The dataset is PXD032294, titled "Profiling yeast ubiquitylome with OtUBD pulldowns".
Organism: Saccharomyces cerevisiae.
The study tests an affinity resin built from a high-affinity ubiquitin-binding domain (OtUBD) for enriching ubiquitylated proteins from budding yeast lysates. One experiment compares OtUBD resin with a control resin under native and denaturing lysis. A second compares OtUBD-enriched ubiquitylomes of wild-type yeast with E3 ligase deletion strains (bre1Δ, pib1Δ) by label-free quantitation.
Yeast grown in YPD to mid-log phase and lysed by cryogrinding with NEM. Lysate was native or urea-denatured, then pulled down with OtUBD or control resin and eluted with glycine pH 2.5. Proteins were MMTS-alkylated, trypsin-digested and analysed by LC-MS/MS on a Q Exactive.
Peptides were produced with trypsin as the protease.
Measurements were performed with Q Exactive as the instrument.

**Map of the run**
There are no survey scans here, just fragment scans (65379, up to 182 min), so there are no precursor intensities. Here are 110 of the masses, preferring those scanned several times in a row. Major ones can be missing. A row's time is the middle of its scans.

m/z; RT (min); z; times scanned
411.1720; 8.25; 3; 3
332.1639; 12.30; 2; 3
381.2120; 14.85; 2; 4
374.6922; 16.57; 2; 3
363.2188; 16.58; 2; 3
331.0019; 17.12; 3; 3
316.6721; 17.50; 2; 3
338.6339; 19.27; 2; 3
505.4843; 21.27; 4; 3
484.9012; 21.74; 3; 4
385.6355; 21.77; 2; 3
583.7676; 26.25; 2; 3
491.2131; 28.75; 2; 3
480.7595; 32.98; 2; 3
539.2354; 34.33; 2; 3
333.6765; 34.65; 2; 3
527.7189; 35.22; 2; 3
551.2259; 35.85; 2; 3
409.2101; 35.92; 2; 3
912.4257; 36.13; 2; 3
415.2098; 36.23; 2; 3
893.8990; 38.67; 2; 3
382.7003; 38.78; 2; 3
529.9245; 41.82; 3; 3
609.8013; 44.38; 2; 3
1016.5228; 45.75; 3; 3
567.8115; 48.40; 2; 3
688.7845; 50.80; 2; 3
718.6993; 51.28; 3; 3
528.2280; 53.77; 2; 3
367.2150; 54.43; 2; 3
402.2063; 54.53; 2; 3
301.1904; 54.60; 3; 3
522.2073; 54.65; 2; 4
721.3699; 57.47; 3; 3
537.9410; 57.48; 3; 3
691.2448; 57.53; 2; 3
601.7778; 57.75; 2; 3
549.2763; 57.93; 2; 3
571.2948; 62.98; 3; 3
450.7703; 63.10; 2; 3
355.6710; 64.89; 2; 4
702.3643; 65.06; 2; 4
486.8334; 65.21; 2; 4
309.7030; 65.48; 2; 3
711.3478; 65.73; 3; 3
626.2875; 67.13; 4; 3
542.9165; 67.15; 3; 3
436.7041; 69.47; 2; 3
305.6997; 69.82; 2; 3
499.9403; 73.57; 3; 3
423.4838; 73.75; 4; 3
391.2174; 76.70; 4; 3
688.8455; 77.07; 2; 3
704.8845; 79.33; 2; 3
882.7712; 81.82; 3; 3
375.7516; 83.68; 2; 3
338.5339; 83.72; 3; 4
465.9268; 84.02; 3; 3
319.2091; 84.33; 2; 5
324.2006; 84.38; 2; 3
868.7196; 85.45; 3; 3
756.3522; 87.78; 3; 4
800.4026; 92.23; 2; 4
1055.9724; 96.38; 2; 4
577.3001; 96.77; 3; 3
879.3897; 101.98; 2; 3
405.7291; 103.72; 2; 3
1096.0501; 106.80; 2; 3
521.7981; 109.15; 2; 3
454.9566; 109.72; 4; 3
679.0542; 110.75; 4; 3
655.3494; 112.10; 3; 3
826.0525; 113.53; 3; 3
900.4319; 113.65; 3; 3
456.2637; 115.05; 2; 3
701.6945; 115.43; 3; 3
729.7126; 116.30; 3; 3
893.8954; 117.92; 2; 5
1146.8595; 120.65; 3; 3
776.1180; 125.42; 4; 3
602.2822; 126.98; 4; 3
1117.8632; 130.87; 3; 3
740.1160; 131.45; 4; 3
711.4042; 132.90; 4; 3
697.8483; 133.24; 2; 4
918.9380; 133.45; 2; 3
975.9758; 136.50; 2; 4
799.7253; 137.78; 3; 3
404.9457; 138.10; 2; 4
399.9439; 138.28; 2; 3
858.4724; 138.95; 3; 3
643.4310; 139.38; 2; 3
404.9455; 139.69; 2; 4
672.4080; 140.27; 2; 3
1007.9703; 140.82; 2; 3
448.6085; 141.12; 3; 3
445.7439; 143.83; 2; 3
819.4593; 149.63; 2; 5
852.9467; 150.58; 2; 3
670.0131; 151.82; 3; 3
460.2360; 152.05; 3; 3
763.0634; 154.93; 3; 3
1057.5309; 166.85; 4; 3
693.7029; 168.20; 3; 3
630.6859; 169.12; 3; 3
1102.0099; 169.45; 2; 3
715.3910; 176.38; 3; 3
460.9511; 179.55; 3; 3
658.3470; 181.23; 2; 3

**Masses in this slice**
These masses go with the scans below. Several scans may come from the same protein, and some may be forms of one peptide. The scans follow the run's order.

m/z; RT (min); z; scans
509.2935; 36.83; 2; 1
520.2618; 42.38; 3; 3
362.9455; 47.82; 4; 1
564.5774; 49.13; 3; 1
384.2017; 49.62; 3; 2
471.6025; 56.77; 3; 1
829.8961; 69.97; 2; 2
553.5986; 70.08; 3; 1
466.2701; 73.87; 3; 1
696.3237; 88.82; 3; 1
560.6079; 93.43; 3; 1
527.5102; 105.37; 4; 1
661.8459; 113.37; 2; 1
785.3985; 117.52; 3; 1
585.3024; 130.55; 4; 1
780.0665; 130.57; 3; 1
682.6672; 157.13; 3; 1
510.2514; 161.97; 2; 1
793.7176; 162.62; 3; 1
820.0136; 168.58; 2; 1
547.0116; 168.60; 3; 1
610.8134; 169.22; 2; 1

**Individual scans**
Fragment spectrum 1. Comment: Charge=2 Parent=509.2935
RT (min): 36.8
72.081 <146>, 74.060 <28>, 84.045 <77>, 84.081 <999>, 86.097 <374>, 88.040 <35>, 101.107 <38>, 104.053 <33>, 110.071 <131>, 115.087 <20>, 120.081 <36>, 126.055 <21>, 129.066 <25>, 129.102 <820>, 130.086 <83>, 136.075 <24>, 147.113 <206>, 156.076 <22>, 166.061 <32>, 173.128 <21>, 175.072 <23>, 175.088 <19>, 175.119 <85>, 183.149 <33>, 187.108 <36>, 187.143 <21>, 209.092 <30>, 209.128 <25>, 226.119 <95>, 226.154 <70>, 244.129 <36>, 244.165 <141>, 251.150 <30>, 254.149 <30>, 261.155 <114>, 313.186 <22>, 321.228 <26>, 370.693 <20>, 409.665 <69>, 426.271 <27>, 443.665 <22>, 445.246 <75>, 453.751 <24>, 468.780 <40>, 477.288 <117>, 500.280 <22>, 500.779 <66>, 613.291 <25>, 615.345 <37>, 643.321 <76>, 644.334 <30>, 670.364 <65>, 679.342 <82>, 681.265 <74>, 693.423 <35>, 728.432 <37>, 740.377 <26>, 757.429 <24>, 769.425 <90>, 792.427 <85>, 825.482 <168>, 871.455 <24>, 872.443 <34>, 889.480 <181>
Match: KPLSM[Oxidation]ALNK (prob. 99%)
Annotation:
84.081  immonium K-NH3
129.102  y1-H2O
86.097  immonium L/I
147.113  y1
889.480  y8
825.482  y8-CH4SO
261.155  y2
792.427  y7
130.086  y1-NH3
679.342  y6
445.246  y8(2+)
226.154  b2
500.779  p-NH3(2+)
101.107  a1
728.432  y7-CH4SO
615.345  y6-CH4SO
244.129  y2-NH3
104.053  immonium M
426.271  b4
321.228  b3-H2O
209.128  b2-NH3
757.429  b7
500.280  p-H2O(2+)

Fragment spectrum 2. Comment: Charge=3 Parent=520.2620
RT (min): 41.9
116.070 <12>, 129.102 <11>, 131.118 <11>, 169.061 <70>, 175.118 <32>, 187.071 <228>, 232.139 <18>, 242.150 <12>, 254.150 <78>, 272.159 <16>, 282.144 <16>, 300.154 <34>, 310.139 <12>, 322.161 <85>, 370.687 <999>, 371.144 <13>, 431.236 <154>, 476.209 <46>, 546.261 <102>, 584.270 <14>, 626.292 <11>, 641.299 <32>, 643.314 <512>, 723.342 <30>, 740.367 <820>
Match: no peptide assigned
A peptide near this m/z would explain some peaks: EGIPPDQQR (2+), giving y1 175.118, b2 187.071, b3 300.154, y3 431.236, y4 546.261, y5 643.314, y6 740.367

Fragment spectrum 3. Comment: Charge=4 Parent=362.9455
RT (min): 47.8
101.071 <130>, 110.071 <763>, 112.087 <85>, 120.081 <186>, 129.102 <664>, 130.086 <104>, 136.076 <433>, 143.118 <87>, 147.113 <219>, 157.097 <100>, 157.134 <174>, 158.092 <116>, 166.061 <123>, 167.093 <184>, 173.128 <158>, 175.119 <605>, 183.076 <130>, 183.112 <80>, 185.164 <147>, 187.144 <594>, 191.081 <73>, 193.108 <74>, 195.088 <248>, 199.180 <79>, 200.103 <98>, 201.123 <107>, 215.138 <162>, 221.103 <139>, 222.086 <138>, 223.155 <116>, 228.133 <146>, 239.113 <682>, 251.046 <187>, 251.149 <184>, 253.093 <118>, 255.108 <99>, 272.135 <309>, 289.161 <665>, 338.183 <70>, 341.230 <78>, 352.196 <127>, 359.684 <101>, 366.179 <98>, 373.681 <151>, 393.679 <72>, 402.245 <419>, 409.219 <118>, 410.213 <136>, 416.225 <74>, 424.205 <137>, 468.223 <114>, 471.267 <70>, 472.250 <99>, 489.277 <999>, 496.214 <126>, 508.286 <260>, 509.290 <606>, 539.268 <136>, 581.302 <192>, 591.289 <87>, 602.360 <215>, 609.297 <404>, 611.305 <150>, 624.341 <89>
Match: THLDKDHLSLNR (prob. 99%)
Annotation:
489.277  y4
110.071  immonium H
239.113  b2
289.161  y2
175.119  y1
402.245  y3
272.135  y2-NH3
602.360  y5
221.103  b2-H2O
424.205  b7(2+)
352.196  b3
496.214  internal DKDH
158.092  y1-NH3
472.250  y4-NH3
366.179  internal HLD
112.087  immonium R-NH3
471.267  y4-H2O
338.183  internal HLS

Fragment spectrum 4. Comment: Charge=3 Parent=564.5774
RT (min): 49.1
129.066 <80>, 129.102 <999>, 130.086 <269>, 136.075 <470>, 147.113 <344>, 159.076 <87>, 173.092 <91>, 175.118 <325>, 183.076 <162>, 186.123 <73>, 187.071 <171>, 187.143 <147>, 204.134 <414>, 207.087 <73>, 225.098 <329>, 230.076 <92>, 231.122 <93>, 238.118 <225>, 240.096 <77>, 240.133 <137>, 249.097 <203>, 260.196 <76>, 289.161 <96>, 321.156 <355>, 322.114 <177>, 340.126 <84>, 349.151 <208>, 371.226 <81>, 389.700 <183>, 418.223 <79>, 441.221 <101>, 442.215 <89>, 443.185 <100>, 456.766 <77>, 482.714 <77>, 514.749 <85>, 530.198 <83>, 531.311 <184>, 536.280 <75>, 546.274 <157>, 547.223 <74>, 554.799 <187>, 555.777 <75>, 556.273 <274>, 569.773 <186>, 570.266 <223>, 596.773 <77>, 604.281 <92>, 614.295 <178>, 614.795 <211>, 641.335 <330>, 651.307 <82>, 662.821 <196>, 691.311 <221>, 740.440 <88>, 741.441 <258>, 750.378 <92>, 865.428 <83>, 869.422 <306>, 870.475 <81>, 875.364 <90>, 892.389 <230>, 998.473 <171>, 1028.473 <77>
Match: unknown

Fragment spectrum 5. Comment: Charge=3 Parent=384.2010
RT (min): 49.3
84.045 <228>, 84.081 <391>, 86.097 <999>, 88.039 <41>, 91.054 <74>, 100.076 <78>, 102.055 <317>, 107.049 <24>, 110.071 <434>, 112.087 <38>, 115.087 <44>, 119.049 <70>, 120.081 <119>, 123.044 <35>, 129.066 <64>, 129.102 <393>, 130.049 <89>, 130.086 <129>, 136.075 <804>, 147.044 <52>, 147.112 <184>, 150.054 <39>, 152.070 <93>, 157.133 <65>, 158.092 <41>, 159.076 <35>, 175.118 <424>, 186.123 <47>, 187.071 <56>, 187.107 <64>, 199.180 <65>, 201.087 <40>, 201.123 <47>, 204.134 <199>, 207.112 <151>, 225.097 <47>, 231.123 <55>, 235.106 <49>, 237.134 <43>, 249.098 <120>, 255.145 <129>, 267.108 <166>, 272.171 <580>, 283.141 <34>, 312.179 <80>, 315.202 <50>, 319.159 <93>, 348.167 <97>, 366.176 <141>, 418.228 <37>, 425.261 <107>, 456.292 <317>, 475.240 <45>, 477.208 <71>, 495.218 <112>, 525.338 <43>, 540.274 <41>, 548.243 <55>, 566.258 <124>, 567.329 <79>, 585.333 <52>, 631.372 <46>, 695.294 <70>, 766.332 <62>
Match: EHVEAEALPR (prob. 99%)
Annotation:
86.097  immonium L/I
272.171  y2
110.071  immonium H
175.118  y1
102.055  a1
456.292  y4
84.045  immonium E-H2O
267.108  b2
366.176  b3
255.145  y2-NH3
566.258  b5
249.098  b2-H2O
495.218  b4
348.167  b3-H2O
567.329  y5-H2O
477.208  b4-H2O
695.294  b6
766.332  b7
548.243  b5-H2O
585.333  y5
237.134  internal HV
158.092  y1-NH3
201.087  internal EA
112.087  immonium R-NH3

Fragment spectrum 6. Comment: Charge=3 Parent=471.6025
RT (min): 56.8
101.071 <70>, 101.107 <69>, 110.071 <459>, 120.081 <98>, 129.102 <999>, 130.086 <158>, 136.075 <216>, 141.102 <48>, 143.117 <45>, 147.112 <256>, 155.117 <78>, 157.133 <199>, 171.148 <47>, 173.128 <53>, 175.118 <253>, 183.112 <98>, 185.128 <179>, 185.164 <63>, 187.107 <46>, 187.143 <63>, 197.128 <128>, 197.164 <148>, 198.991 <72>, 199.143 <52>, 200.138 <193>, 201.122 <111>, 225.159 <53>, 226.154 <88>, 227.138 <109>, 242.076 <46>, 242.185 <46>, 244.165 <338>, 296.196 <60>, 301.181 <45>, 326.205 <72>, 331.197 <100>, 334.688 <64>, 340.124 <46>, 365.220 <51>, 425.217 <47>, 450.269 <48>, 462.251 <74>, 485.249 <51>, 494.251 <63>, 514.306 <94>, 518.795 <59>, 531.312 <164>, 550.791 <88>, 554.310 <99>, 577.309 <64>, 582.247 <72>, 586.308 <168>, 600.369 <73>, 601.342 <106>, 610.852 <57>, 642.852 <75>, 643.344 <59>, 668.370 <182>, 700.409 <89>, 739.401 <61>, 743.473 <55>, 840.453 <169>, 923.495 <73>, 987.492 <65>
Match: KLALM[Oxidation]TAHSLSPK (prob. 99%)
Annotation:
129.102  y1-H2O
110.071  immonium H
244.165  y2
147.112  y1
668.370  y6
840.453  y8
586.308  y11(2+)
531.312  y5
130.086  y1-NH3
227.138  y2-NH3
331.197  y3
554.310  y11-CH4SO(2+)
226.154  y2-H2O
550.791  y10(2+)
642.852  y12(2+)
462.251  y9-CH4SO(2+)
923.495  y9-CH4SO
101.107  a1
987.492  y9
334.688  y6(2+)
577.309  y11-H2O(2+)
494.251  y9(2+)
739.401  y7
296.196  b3-NH3
518.795  y10-CH4SO(2+)
610.852  y12-CH4SO(2+)
225.159  b2-NH3
485.249  y9-H2O(2+)
450.269  p-CH4SO(3+)
242.185  b2

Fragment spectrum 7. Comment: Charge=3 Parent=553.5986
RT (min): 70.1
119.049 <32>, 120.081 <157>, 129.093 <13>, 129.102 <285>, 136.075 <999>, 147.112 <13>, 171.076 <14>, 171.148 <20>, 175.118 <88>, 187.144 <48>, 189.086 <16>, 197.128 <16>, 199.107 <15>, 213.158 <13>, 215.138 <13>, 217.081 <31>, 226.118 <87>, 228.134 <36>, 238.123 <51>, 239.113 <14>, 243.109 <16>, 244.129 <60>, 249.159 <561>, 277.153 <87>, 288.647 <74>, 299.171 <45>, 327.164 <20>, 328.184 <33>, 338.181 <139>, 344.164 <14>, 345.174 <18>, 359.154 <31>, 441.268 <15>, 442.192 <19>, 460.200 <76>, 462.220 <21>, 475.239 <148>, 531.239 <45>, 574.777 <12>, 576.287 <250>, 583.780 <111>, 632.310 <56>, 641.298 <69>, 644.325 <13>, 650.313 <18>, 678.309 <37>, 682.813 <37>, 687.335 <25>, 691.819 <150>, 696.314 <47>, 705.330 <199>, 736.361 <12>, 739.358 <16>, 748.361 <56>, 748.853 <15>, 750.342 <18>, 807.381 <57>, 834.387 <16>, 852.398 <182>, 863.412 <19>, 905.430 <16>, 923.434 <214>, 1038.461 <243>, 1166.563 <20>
Match: YLTDKDAFETHYR (prob. 99%)
Annotation:
136.075  immonium Y
249.159  a2
576.287  y4
1038.461  y8
923.434  y7
705.330  y5
852.398  y6
120.081  immonium F
691.819  y11(2+)
475.239  y3
338.181  y2
583.780  y9(2+)
175.118  y1
277.153  b2
460.200  internal TDKD
288.647  y4(2+)
641.298  y10(2+)
244.129  internal DK
807.381  b7
748.361  y12(2+)
238.123  y3(2+)
187.144  internal LT-CO
682.813  y11-H2O(2+)
217.081  internal TD
359.154  internal DKD
462.220  y7(2+)
1166.563  y9
327.164  internal TDK-H2O
345.174  internal TDK
905.430  y7-H2O
189.086  internal TD-CO
739.358  y12-H2O(2+)
834.387  y6-H2O
197.128  internal LT-H2O
344.164  y5-H2O(2+)
239.113  internal TH
215.138  internal LT
574.777  y9-H2O(2+)

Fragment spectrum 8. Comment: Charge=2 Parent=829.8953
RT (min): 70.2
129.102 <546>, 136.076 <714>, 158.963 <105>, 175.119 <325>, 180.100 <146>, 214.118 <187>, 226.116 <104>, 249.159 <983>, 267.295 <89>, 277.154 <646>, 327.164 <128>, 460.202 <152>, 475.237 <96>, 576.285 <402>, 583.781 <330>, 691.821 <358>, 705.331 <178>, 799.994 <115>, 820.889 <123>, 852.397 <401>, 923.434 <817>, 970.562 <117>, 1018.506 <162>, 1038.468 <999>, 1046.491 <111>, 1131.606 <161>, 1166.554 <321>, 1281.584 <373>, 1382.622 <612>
The same neutral mass as scan 7, at another charge and at about the same time. Recurring here: scan 7's y4, y5, y6, y7, y8, y9, y9(2+) and y11(2+).
Match: YLTDKDAFETHYR (prob. 99%)
Annotation:
1038.468  y8
249.159  a2
923.434  y7
136.076  immonium Y
277.154  b2
1382.622  y11
576.285  y4
852.397  y6
1281.584  y10
691.821  y11(2+)
583.781  y9(2+)
175.119  y1
1166.554  y9
705.331  y5
460.202  internal TDKD
820.889  p-H2O(2+)
475.237  y3

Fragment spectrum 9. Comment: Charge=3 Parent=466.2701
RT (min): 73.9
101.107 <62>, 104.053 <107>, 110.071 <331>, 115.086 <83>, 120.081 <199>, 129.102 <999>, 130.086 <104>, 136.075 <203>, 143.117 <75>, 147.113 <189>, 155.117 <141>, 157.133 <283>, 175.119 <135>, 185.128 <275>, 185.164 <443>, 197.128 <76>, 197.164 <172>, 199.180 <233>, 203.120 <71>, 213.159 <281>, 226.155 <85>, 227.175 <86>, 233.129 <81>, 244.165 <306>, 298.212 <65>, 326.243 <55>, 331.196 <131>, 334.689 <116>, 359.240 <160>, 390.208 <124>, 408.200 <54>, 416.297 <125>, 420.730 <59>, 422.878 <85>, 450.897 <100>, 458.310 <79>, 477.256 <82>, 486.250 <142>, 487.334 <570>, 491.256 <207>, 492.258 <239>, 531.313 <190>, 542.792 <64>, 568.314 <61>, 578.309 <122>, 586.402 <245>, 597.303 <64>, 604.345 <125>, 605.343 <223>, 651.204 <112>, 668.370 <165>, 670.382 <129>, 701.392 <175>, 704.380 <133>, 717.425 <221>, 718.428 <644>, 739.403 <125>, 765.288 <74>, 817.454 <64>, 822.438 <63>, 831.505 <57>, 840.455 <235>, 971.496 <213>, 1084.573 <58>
Relative to scan 6, this peptide measures about 16.00 Da lighter. The peaks in common include that scan's y1, y2, y3, y5, y6, y6(2+), y7 and y8. Shifted by that mass, divided by the ion's charge: that scan's y9 to 971.496, y9(2+) to 486.250, y10(2+) to 542.792, y11(2+) to 578.309.
Match: KLALMTAHSLSPK (prob. 99%)
Annotation:
129.102  y1-H2O
110.071  immonium H
244.165  y2
840.455  y8
971.496  y9
531.313  y5
147.113  y1
668.370  y6
486.250  y9(2+)
331.196  y3
739.403  y7
578.309  y11(2+)
334.689  y6(2+)
104.053  immonium M
130.086  y1-NH3
226.155  y2-H2O
298.212  internal LAL
542.792  y10(2+)
822.438  y8-H2O
101.107  a1
568.314  b11-H2O(2+)
420.730  y8(2+)
1084.573  y10

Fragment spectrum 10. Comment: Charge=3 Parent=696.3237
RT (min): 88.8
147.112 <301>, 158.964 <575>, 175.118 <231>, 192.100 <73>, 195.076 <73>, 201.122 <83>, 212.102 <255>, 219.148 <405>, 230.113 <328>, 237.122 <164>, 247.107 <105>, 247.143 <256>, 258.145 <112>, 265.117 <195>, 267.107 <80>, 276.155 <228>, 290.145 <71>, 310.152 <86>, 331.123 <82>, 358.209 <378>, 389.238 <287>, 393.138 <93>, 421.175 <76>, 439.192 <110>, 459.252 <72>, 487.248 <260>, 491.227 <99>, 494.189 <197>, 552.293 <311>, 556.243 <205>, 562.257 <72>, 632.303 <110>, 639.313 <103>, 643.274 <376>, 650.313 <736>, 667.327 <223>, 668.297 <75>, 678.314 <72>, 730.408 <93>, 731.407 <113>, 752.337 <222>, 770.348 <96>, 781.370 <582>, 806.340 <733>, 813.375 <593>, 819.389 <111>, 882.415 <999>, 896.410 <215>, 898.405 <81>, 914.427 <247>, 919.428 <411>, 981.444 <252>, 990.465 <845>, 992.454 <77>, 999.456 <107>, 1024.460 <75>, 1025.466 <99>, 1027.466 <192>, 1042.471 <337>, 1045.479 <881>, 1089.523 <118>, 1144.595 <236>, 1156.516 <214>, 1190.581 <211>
Match: KTQEYYTQYTNDYLEK (prob. 99%)
Annotation:
882.415  y7
1045.479  y8
650.313  b5
813.375  b6
781.370  y6
358.209  b3
1042.471  b8
230.113  internal TQ
147.112  y1
389.238  y3
487.248  b4
212.102  internal TQ-H2O
914.427  b7
276.155  y2
667.327  y5
896.410  b7-H2O
1156.516  y9-NH3
494.189  internal YTND
265.117  internal YT
1027.466  y8-H2O
237.122  internal YT-CO
258.145  y2-H2O
632.303  b5-H2O
247.107  internal YT-H2O
393.138  internal NDY
331.123  internal TND
1024.460  b8-H2O
459.252  a4

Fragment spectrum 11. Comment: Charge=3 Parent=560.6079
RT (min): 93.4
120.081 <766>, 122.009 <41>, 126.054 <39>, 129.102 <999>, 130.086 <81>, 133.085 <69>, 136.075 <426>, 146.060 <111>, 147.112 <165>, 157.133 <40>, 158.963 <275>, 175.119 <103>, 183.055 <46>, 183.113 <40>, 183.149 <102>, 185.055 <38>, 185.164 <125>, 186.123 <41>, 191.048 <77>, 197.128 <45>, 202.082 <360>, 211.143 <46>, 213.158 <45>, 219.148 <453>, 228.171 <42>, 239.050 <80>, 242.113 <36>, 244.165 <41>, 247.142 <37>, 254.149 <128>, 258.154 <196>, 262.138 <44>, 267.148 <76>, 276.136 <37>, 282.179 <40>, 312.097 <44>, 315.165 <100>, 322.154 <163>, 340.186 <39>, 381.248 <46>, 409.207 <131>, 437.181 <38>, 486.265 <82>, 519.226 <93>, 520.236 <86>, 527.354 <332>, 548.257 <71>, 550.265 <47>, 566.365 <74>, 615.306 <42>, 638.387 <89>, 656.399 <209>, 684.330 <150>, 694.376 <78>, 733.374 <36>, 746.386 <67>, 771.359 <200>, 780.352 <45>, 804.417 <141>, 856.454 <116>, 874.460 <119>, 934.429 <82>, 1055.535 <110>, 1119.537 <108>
Match: VKPGSYNYSFQFDK (prob. 99%)
Annotation:
129.102  y1-H2O
120.081  immonium F
136.075  immonium Y
771.359  y6
147.112  y1
684.330  y5
409.207  y3
520.236  y4-NH3
934.429  y7
130.086  y1-NH3
746.386  b7
211.143  b2-NH3
262.138  y2
228.171  b2
615.306  b6-NH3
183.113  b4-NH3(2+)
242.113  internal PGS

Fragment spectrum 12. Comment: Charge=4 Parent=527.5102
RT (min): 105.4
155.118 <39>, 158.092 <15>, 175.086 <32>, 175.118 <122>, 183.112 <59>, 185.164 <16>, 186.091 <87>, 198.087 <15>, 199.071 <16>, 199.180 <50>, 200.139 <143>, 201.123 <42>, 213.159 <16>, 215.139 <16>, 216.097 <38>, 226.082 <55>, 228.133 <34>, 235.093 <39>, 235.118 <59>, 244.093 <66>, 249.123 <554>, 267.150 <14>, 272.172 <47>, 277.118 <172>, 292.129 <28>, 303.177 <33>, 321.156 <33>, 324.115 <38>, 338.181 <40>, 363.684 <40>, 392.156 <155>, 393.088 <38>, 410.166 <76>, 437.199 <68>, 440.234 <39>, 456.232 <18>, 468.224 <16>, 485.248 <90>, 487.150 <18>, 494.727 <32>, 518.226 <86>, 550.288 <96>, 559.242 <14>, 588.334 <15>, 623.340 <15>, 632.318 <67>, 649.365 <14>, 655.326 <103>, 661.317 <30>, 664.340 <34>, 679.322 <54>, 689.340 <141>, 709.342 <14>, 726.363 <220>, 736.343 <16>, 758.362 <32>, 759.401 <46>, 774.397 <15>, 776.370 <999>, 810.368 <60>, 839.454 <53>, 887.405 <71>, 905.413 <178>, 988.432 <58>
Match: NLPHTTLVNEC[Methylthio]IAQSHQR (prob. 99%)
Annotation:
726.363  y6
200.139  a2
175.118  y1
655.326  y5
988.432  y8
839.454  y7
759.401  b7-H2O
363.684  y6(2+)
440.234  y3
393.088  internal NEC[Methylthio]
228.133  b2
664.340  b6
303.177  y2
494.727  y8(2+)
158.092  y1-NH3
649.365  internal PHTTLV
559.242  y9(2+)
709.342  y6-NH3

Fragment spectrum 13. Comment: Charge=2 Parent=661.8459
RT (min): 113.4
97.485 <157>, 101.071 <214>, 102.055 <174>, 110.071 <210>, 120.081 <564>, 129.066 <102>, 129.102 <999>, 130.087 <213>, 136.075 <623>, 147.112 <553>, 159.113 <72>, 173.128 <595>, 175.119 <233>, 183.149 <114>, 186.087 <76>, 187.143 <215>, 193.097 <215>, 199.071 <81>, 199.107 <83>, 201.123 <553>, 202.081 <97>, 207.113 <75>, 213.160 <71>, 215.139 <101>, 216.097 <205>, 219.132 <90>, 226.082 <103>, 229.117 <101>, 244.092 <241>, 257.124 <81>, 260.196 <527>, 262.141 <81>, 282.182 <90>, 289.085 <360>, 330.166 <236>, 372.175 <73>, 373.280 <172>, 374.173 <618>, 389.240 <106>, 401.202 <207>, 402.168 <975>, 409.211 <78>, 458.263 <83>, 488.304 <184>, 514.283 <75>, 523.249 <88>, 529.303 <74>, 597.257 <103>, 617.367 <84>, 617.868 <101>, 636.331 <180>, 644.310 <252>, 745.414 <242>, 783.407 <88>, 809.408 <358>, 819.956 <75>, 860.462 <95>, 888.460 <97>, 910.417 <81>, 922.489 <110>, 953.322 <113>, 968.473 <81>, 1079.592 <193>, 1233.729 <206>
Match: SLEAILVDM[Oxidation]TSK (prob. 99%)
Annotation:
129.102  y1-H2O
173.128  a2
147.112  y1
201.123  b2
809.408  y7
330.166  b3
130.087  y1-NH3
401.202  b4
102.055  immonium E
922.489  y8
597.257  y5
514.283  b5

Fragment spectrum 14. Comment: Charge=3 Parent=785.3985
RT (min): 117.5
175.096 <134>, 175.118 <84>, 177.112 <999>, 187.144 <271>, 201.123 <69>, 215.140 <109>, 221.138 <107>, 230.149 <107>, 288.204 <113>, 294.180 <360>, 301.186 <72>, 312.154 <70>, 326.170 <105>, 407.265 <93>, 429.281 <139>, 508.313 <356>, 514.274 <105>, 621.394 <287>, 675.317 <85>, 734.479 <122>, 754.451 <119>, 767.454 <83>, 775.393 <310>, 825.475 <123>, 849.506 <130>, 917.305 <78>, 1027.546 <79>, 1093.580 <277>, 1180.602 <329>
Match: KATKPEVASDM[Oxidation]SDEDIITIFK (prob. 99%)
Annotation:
294.180  y2
508.313  y4
1180.602  y10
621.394  y5
1093.580  y9
187.144  internal IT-CO
429.281  b4
849.506  y7
825.475  b8
734.479  y6
754.451  b7
215.140  internal IT
230.149  internal TK
326.170  internal PEV
514.274  b10(2+)
407.265  y3
1027.546  b10
301.186  b3

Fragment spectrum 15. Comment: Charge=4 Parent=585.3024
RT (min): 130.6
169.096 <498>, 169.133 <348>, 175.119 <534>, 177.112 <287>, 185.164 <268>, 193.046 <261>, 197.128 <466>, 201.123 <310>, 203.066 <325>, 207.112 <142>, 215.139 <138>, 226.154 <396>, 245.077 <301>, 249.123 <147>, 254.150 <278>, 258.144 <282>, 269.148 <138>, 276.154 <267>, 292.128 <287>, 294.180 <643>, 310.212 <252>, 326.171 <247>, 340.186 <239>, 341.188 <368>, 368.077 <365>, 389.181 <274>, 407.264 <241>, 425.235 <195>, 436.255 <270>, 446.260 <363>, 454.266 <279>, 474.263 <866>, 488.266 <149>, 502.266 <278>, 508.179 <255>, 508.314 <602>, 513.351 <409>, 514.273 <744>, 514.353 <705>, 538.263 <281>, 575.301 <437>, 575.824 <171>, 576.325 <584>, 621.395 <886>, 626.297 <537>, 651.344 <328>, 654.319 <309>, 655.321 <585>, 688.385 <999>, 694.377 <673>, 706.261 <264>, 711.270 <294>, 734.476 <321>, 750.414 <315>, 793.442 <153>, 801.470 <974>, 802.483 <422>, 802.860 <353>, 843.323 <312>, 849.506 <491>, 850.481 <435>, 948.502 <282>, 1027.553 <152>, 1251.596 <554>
Compared with scan 14, this peptide measures about 15.99 Da lighter. The peaks in common include that scan's b10(2+), y2, y3, y4, y5, y6 and y7.
Match: KATKPEVASDMSDEDIITIFK (prob. 90%)
Annotation:
621.395  y5
514.273  b10(2+)
294.180  y2
508.314  y4
849.506  y7
802.860  b15(2+)
734.476  y6
407.264  y3

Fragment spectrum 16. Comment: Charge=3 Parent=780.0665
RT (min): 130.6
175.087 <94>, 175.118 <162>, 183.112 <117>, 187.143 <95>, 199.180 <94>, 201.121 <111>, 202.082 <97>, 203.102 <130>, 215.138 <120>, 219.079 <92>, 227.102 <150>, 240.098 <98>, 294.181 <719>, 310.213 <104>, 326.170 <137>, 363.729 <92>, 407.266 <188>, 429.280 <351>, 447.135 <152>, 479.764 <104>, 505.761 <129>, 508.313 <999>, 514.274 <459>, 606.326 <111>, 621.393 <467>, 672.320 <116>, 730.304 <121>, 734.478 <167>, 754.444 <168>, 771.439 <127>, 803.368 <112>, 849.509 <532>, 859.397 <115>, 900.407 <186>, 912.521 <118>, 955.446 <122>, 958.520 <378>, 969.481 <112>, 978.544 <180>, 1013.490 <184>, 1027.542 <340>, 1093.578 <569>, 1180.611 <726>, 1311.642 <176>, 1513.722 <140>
The same neutral mass as scan 15, in a different charge state and at about the same time. Recurring here: that scan's b10(2+), y2, y3, y4, y5, y6 and y7.
Match: KATKPEVASDMSDEDIITIFK (prob. 99%)
Annotation:
508.313  y4
1180.611  y10
294.181  y2
1093.578  y9
849.509  y7
621.393  y5
514.274  b10(2+)
429.280  b4
1027.542  b10
407.266  y3
978.544  y8
1311.642  y11
754.444  b7
734.478  y6
447.135  internal SDED
227.102  internal PE
1513.722  y13
326.170  internal PEV
505.761  b10-NH3(2+)
955.446  y17(2+)
215.138  internal IT
912.521  b9
183.112  b2-NH3
672.320  b13-NH3(2+)
859.397  b16(2+)
187.143  internal IT-CO
219.079  internal MS

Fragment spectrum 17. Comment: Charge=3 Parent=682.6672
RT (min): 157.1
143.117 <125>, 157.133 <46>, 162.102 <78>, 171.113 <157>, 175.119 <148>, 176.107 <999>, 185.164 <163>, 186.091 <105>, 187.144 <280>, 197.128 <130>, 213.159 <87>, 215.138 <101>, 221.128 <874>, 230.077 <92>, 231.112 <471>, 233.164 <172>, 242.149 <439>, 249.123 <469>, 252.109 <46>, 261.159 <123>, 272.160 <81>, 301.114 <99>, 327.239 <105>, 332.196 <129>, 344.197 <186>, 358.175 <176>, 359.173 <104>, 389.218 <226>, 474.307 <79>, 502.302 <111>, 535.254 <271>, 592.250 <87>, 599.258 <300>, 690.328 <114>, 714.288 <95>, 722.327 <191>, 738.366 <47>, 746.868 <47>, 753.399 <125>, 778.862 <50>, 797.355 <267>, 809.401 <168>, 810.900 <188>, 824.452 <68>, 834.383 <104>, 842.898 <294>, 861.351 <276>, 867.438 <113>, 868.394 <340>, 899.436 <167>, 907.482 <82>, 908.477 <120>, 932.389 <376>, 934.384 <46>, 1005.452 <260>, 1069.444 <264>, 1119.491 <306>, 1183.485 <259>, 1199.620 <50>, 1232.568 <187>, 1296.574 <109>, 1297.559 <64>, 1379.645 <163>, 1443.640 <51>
Match: FTIGAIFLNHAFDYM[Oxidation]NR (prob. 99%)
Annotation:
221.128  a2
231.112  b2-H2O
249.123  b2
242.149  internal IGA
932.389  y7
868.394  y7-CH4SO
1119.491  y9-CH4SO
599.258  y4
842.898  y14(2+)
861.351  y6
797.355  y6-CH4SO
1069.444  y8
1005.452  y8-CH4SO
1183.485  y9
389.218  internal GAIF
722.327  y11(2+)
810.900  y14-CH4SO(2+)
1232.568  y10-CH4SO
344.197  b3-H2O
899.436  y15(2+)
1379.645  y11-CH4SO
175.119  y1
332.196  internal AIF
690.328  y11-CH4SO(2+)
867.438  y15-CH4SO(2+)
1296.574  y10
834.383  y14-NH3(2+)
714.288  y5
592.250  y9(2+)
272.160  internal TIG
1443.640  y11
778.862  y12(2+)
746.868  y12-CH4SO(2+)

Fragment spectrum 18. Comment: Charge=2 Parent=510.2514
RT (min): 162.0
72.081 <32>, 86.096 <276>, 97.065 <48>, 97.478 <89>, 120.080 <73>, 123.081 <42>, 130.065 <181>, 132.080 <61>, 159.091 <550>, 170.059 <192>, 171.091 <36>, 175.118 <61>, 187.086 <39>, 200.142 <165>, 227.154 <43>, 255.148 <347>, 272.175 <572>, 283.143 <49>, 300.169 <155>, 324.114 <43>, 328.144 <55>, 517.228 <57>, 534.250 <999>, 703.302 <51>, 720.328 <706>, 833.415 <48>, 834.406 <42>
Match: WLWPLC[Methylthio]R (prob. 99%)
Annotation:
534.250  y4
720.328  y5
272.175  a2
159.091  immonium W
86.096  immonium L/I
300.169  b2
175.118  y1
517.228  y4-NH3
703.302  y5-NH3
833.415  y6
324.114  y2

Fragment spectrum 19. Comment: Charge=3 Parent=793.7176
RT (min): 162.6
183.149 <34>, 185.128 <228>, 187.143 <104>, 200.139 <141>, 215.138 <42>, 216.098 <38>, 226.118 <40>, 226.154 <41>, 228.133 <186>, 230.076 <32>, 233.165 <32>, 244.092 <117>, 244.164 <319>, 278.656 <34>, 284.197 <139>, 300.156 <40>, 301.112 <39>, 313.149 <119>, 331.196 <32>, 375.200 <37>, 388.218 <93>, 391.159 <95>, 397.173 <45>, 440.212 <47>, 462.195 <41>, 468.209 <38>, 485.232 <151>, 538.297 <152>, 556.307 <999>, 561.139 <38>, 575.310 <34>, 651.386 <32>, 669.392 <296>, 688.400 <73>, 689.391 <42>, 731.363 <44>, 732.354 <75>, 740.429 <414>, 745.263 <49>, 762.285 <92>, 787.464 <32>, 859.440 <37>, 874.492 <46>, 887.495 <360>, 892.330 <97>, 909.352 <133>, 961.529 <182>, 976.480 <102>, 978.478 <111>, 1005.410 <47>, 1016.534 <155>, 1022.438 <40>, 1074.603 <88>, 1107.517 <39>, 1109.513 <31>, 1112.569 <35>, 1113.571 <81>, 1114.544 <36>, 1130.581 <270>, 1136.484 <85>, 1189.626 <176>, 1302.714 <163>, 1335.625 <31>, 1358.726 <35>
Match: ALDNAC[Methylthio]GAFININEFALPAGSPK (prob. 99%)
Annotation:
556.307  y6
740.429  y8
887.495  y9
244.164  y2
669.392  y7
1130.581  y11
185.128  b2
228.133  internal IN
1016.534  y10
538.297  y6-H2O
485.232  b5
200.139  internal IN-CO
909.352  b9
313.149  internal PAGS
244.092  internal NE
892.330  b9-NH3
391.159  internal NEF
388.218  y4
762.285  b8
1136.484  b11
745.263  b8-NH3
1005.410  b10-NH3
397.173  b4-NH3
226.154  y2-H2O
462.195  internal NEFA
300.156  b3
226.118  internal PAG
1022.438  b10
301.112  internal DNA
468.209  b5-NH3
216.098  internal AGS
375.200  internal FIN
1112.569  y11-H2O
278.656  y6(2+)
651.386  y7-H2O
230.076  internal DN
331.196  y3

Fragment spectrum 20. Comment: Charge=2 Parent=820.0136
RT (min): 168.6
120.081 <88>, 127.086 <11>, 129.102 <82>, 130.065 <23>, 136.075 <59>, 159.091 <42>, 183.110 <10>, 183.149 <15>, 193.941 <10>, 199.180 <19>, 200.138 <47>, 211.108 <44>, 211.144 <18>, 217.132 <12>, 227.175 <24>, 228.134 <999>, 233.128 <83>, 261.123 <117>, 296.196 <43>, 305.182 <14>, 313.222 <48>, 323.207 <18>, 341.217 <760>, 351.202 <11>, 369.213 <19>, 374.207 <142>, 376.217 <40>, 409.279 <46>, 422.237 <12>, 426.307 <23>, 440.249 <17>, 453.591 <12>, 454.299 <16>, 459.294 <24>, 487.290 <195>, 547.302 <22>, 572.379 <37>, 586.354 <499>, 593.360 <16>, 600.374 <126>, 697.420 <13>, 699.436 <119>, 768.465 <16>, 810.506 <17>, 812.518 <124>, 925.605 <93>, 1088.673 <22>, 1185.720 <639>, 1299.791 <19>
Match: INLLPYILLPIASAK (prob. 99%)
Annotation:
228.134  b2
341.217  b3
1185.720  y11
586.354  y6
487.290  internal LLPY
374.207  internal LPY
600.374  internal PYILL
812.518  y8
699.436  y7
261.123  internal PY
925.605  y9
233.128  internal PY-CO
129.102  y1-H2O
136.075  immonium Y
313.222  a3
200.138  a2
211.108  b2-NH3
376.217  y4
227.175  internal LL
426.307  a4
1088.673  y10
199.180  internal LL-CO
369.213  internal PIAS
323.207  b3-H2O
211.144  internal LP
440.249  internal PIASA
593.360  y11(2+)
454.299  b4
183.149  internal LP-CO
305.182  y3

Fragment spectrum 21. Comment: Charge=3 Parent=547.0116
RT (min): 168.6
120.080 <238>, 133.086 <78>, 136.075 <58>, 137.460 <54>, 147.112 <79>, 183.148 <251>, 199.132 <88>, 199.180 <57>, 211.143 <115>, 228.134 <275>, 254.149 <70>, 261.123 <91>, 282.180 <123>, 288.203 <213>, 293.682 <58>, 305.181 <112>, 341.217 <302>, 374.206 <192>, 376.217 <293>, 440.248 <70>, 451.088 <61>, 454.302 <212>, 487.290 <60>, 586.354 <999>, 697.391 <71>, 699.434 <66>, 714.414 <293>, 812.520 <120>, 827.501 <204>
Same neutral mass as scan 20, in a different charge state and at about the same time. Recurring here: that scan's b2, b3, b4, y3, y4, y6, y7 and y8.
Match: INLLPYILLPIASAK (prob. 99%)
Annotation:
586.354  y6
341.217  b3
714.414  b6
376.217  y4
228.134  b2
183.148  internal LP-CO
454.302  b4
827.501  b7
374.206  internal LPY
282.180  internal PIA
812.520  y8
211.143  internal LP
305.181  y3
261.123  internal PY
147.112  y1
697.391  b6-NH3
440.248  internal PIASA
699.434  y7
487.290  internal LLPY
293.682  y6(2+)
136.075  immonium Y

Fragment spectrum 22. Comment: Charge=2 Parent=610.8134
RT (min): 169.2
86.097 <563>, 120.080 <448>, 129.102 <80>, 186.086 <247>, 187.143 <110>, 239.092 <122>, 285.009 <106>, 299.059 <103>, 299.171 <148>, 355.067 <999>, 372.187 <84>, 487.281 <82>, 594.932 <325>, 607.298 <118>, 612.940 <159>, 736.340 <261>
Match: [Gln->pyro-Glu]-QIFLEAC[Methylthio]IVR (prob. 90%)
Annotation:
86.097  immonium L/I
120.080  immonium F
736.340  y6
607.298  y5
372.187  b3

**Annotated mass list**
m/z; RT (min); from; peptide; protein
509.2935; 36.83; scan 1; KPLSM[Oxidation]ALNK; CDC53
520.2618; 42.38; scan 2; no label; -
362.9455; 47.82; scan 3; THLDKDHLSLNR; SEC10
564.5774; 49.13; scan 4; no label; -
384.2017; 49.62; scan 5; EHVEAEALPR; ART10
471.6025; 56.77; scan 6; KLALM[Oxidation]TAHSLSPK; CDC53
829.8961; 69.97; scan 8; YLTDKDAFETHYR; CDC53
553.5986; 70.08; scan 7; YLTDKDAFETHYR; CDC53
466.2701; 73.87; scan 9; KLALMTAHSLSPK; CDC53
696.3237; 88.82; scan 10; KTQEYYTQYTNDYLEK; CDC53
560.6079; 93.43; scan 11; VKPGSYNYSFQFDK; ART10
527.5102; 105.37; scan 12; NLPHTTLVNEC[Methylthio]IAQSHQR; CDC53
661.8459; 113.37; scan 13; SLEAILVDM[Oxidation]TSK; SEC10
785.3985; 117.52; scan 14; KATKPEVASDM[Oxidation]SDEDIITIFK; CDC53
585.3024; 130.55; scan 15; KATKPEVASDMSDEDIITIFK; CDC53
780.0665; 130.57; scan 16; KATKPEVASDMSDEDIITIFK; CDC53
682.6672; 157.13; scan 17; FTIGAIFLNHAFDYM[Oxidation]NR; CDC53
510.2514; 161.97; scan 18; WLWPLC[Methylthio]R; CDC53
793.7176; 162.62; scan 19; ALDNAC[Methylthio]GAFININEFALPAGSPK; CDC53
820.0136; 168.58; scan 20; INLLPYILLPIASAK; HGH1
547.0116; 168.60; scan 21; INLLPYILLPIASAK; HGH1
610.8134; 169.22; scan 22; [Gln->pyro-Glu]-QIFLEAC[Methylthio]IVR; CDC53

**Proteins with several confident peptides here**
- Scans 1, 6, 7, 8, 9, 10, 12, 14, 15, 16, 17, 18, 19 and 22: 10 peptides of Cell division control protein 53 (CDC53, Q12018). These scans cover residues 120-136, 231-246, 277-285, 365-377, 407-429, 449-482, 601-607, 748-757 and 764-781 of its 815 residues.
- Scans 3 and 13: 2 peptides of Exocyst complex component SEC10 (SEC10, Q06245). These scans cover residues 442-453 and 511-522 of its 871 residues.
- Scans 5 and 11: 2 peptides of Arrestin-related trafficking adapter 10 (ART10, P18634). These scans cover residues 105-118 and 497-506 of its 518 residues.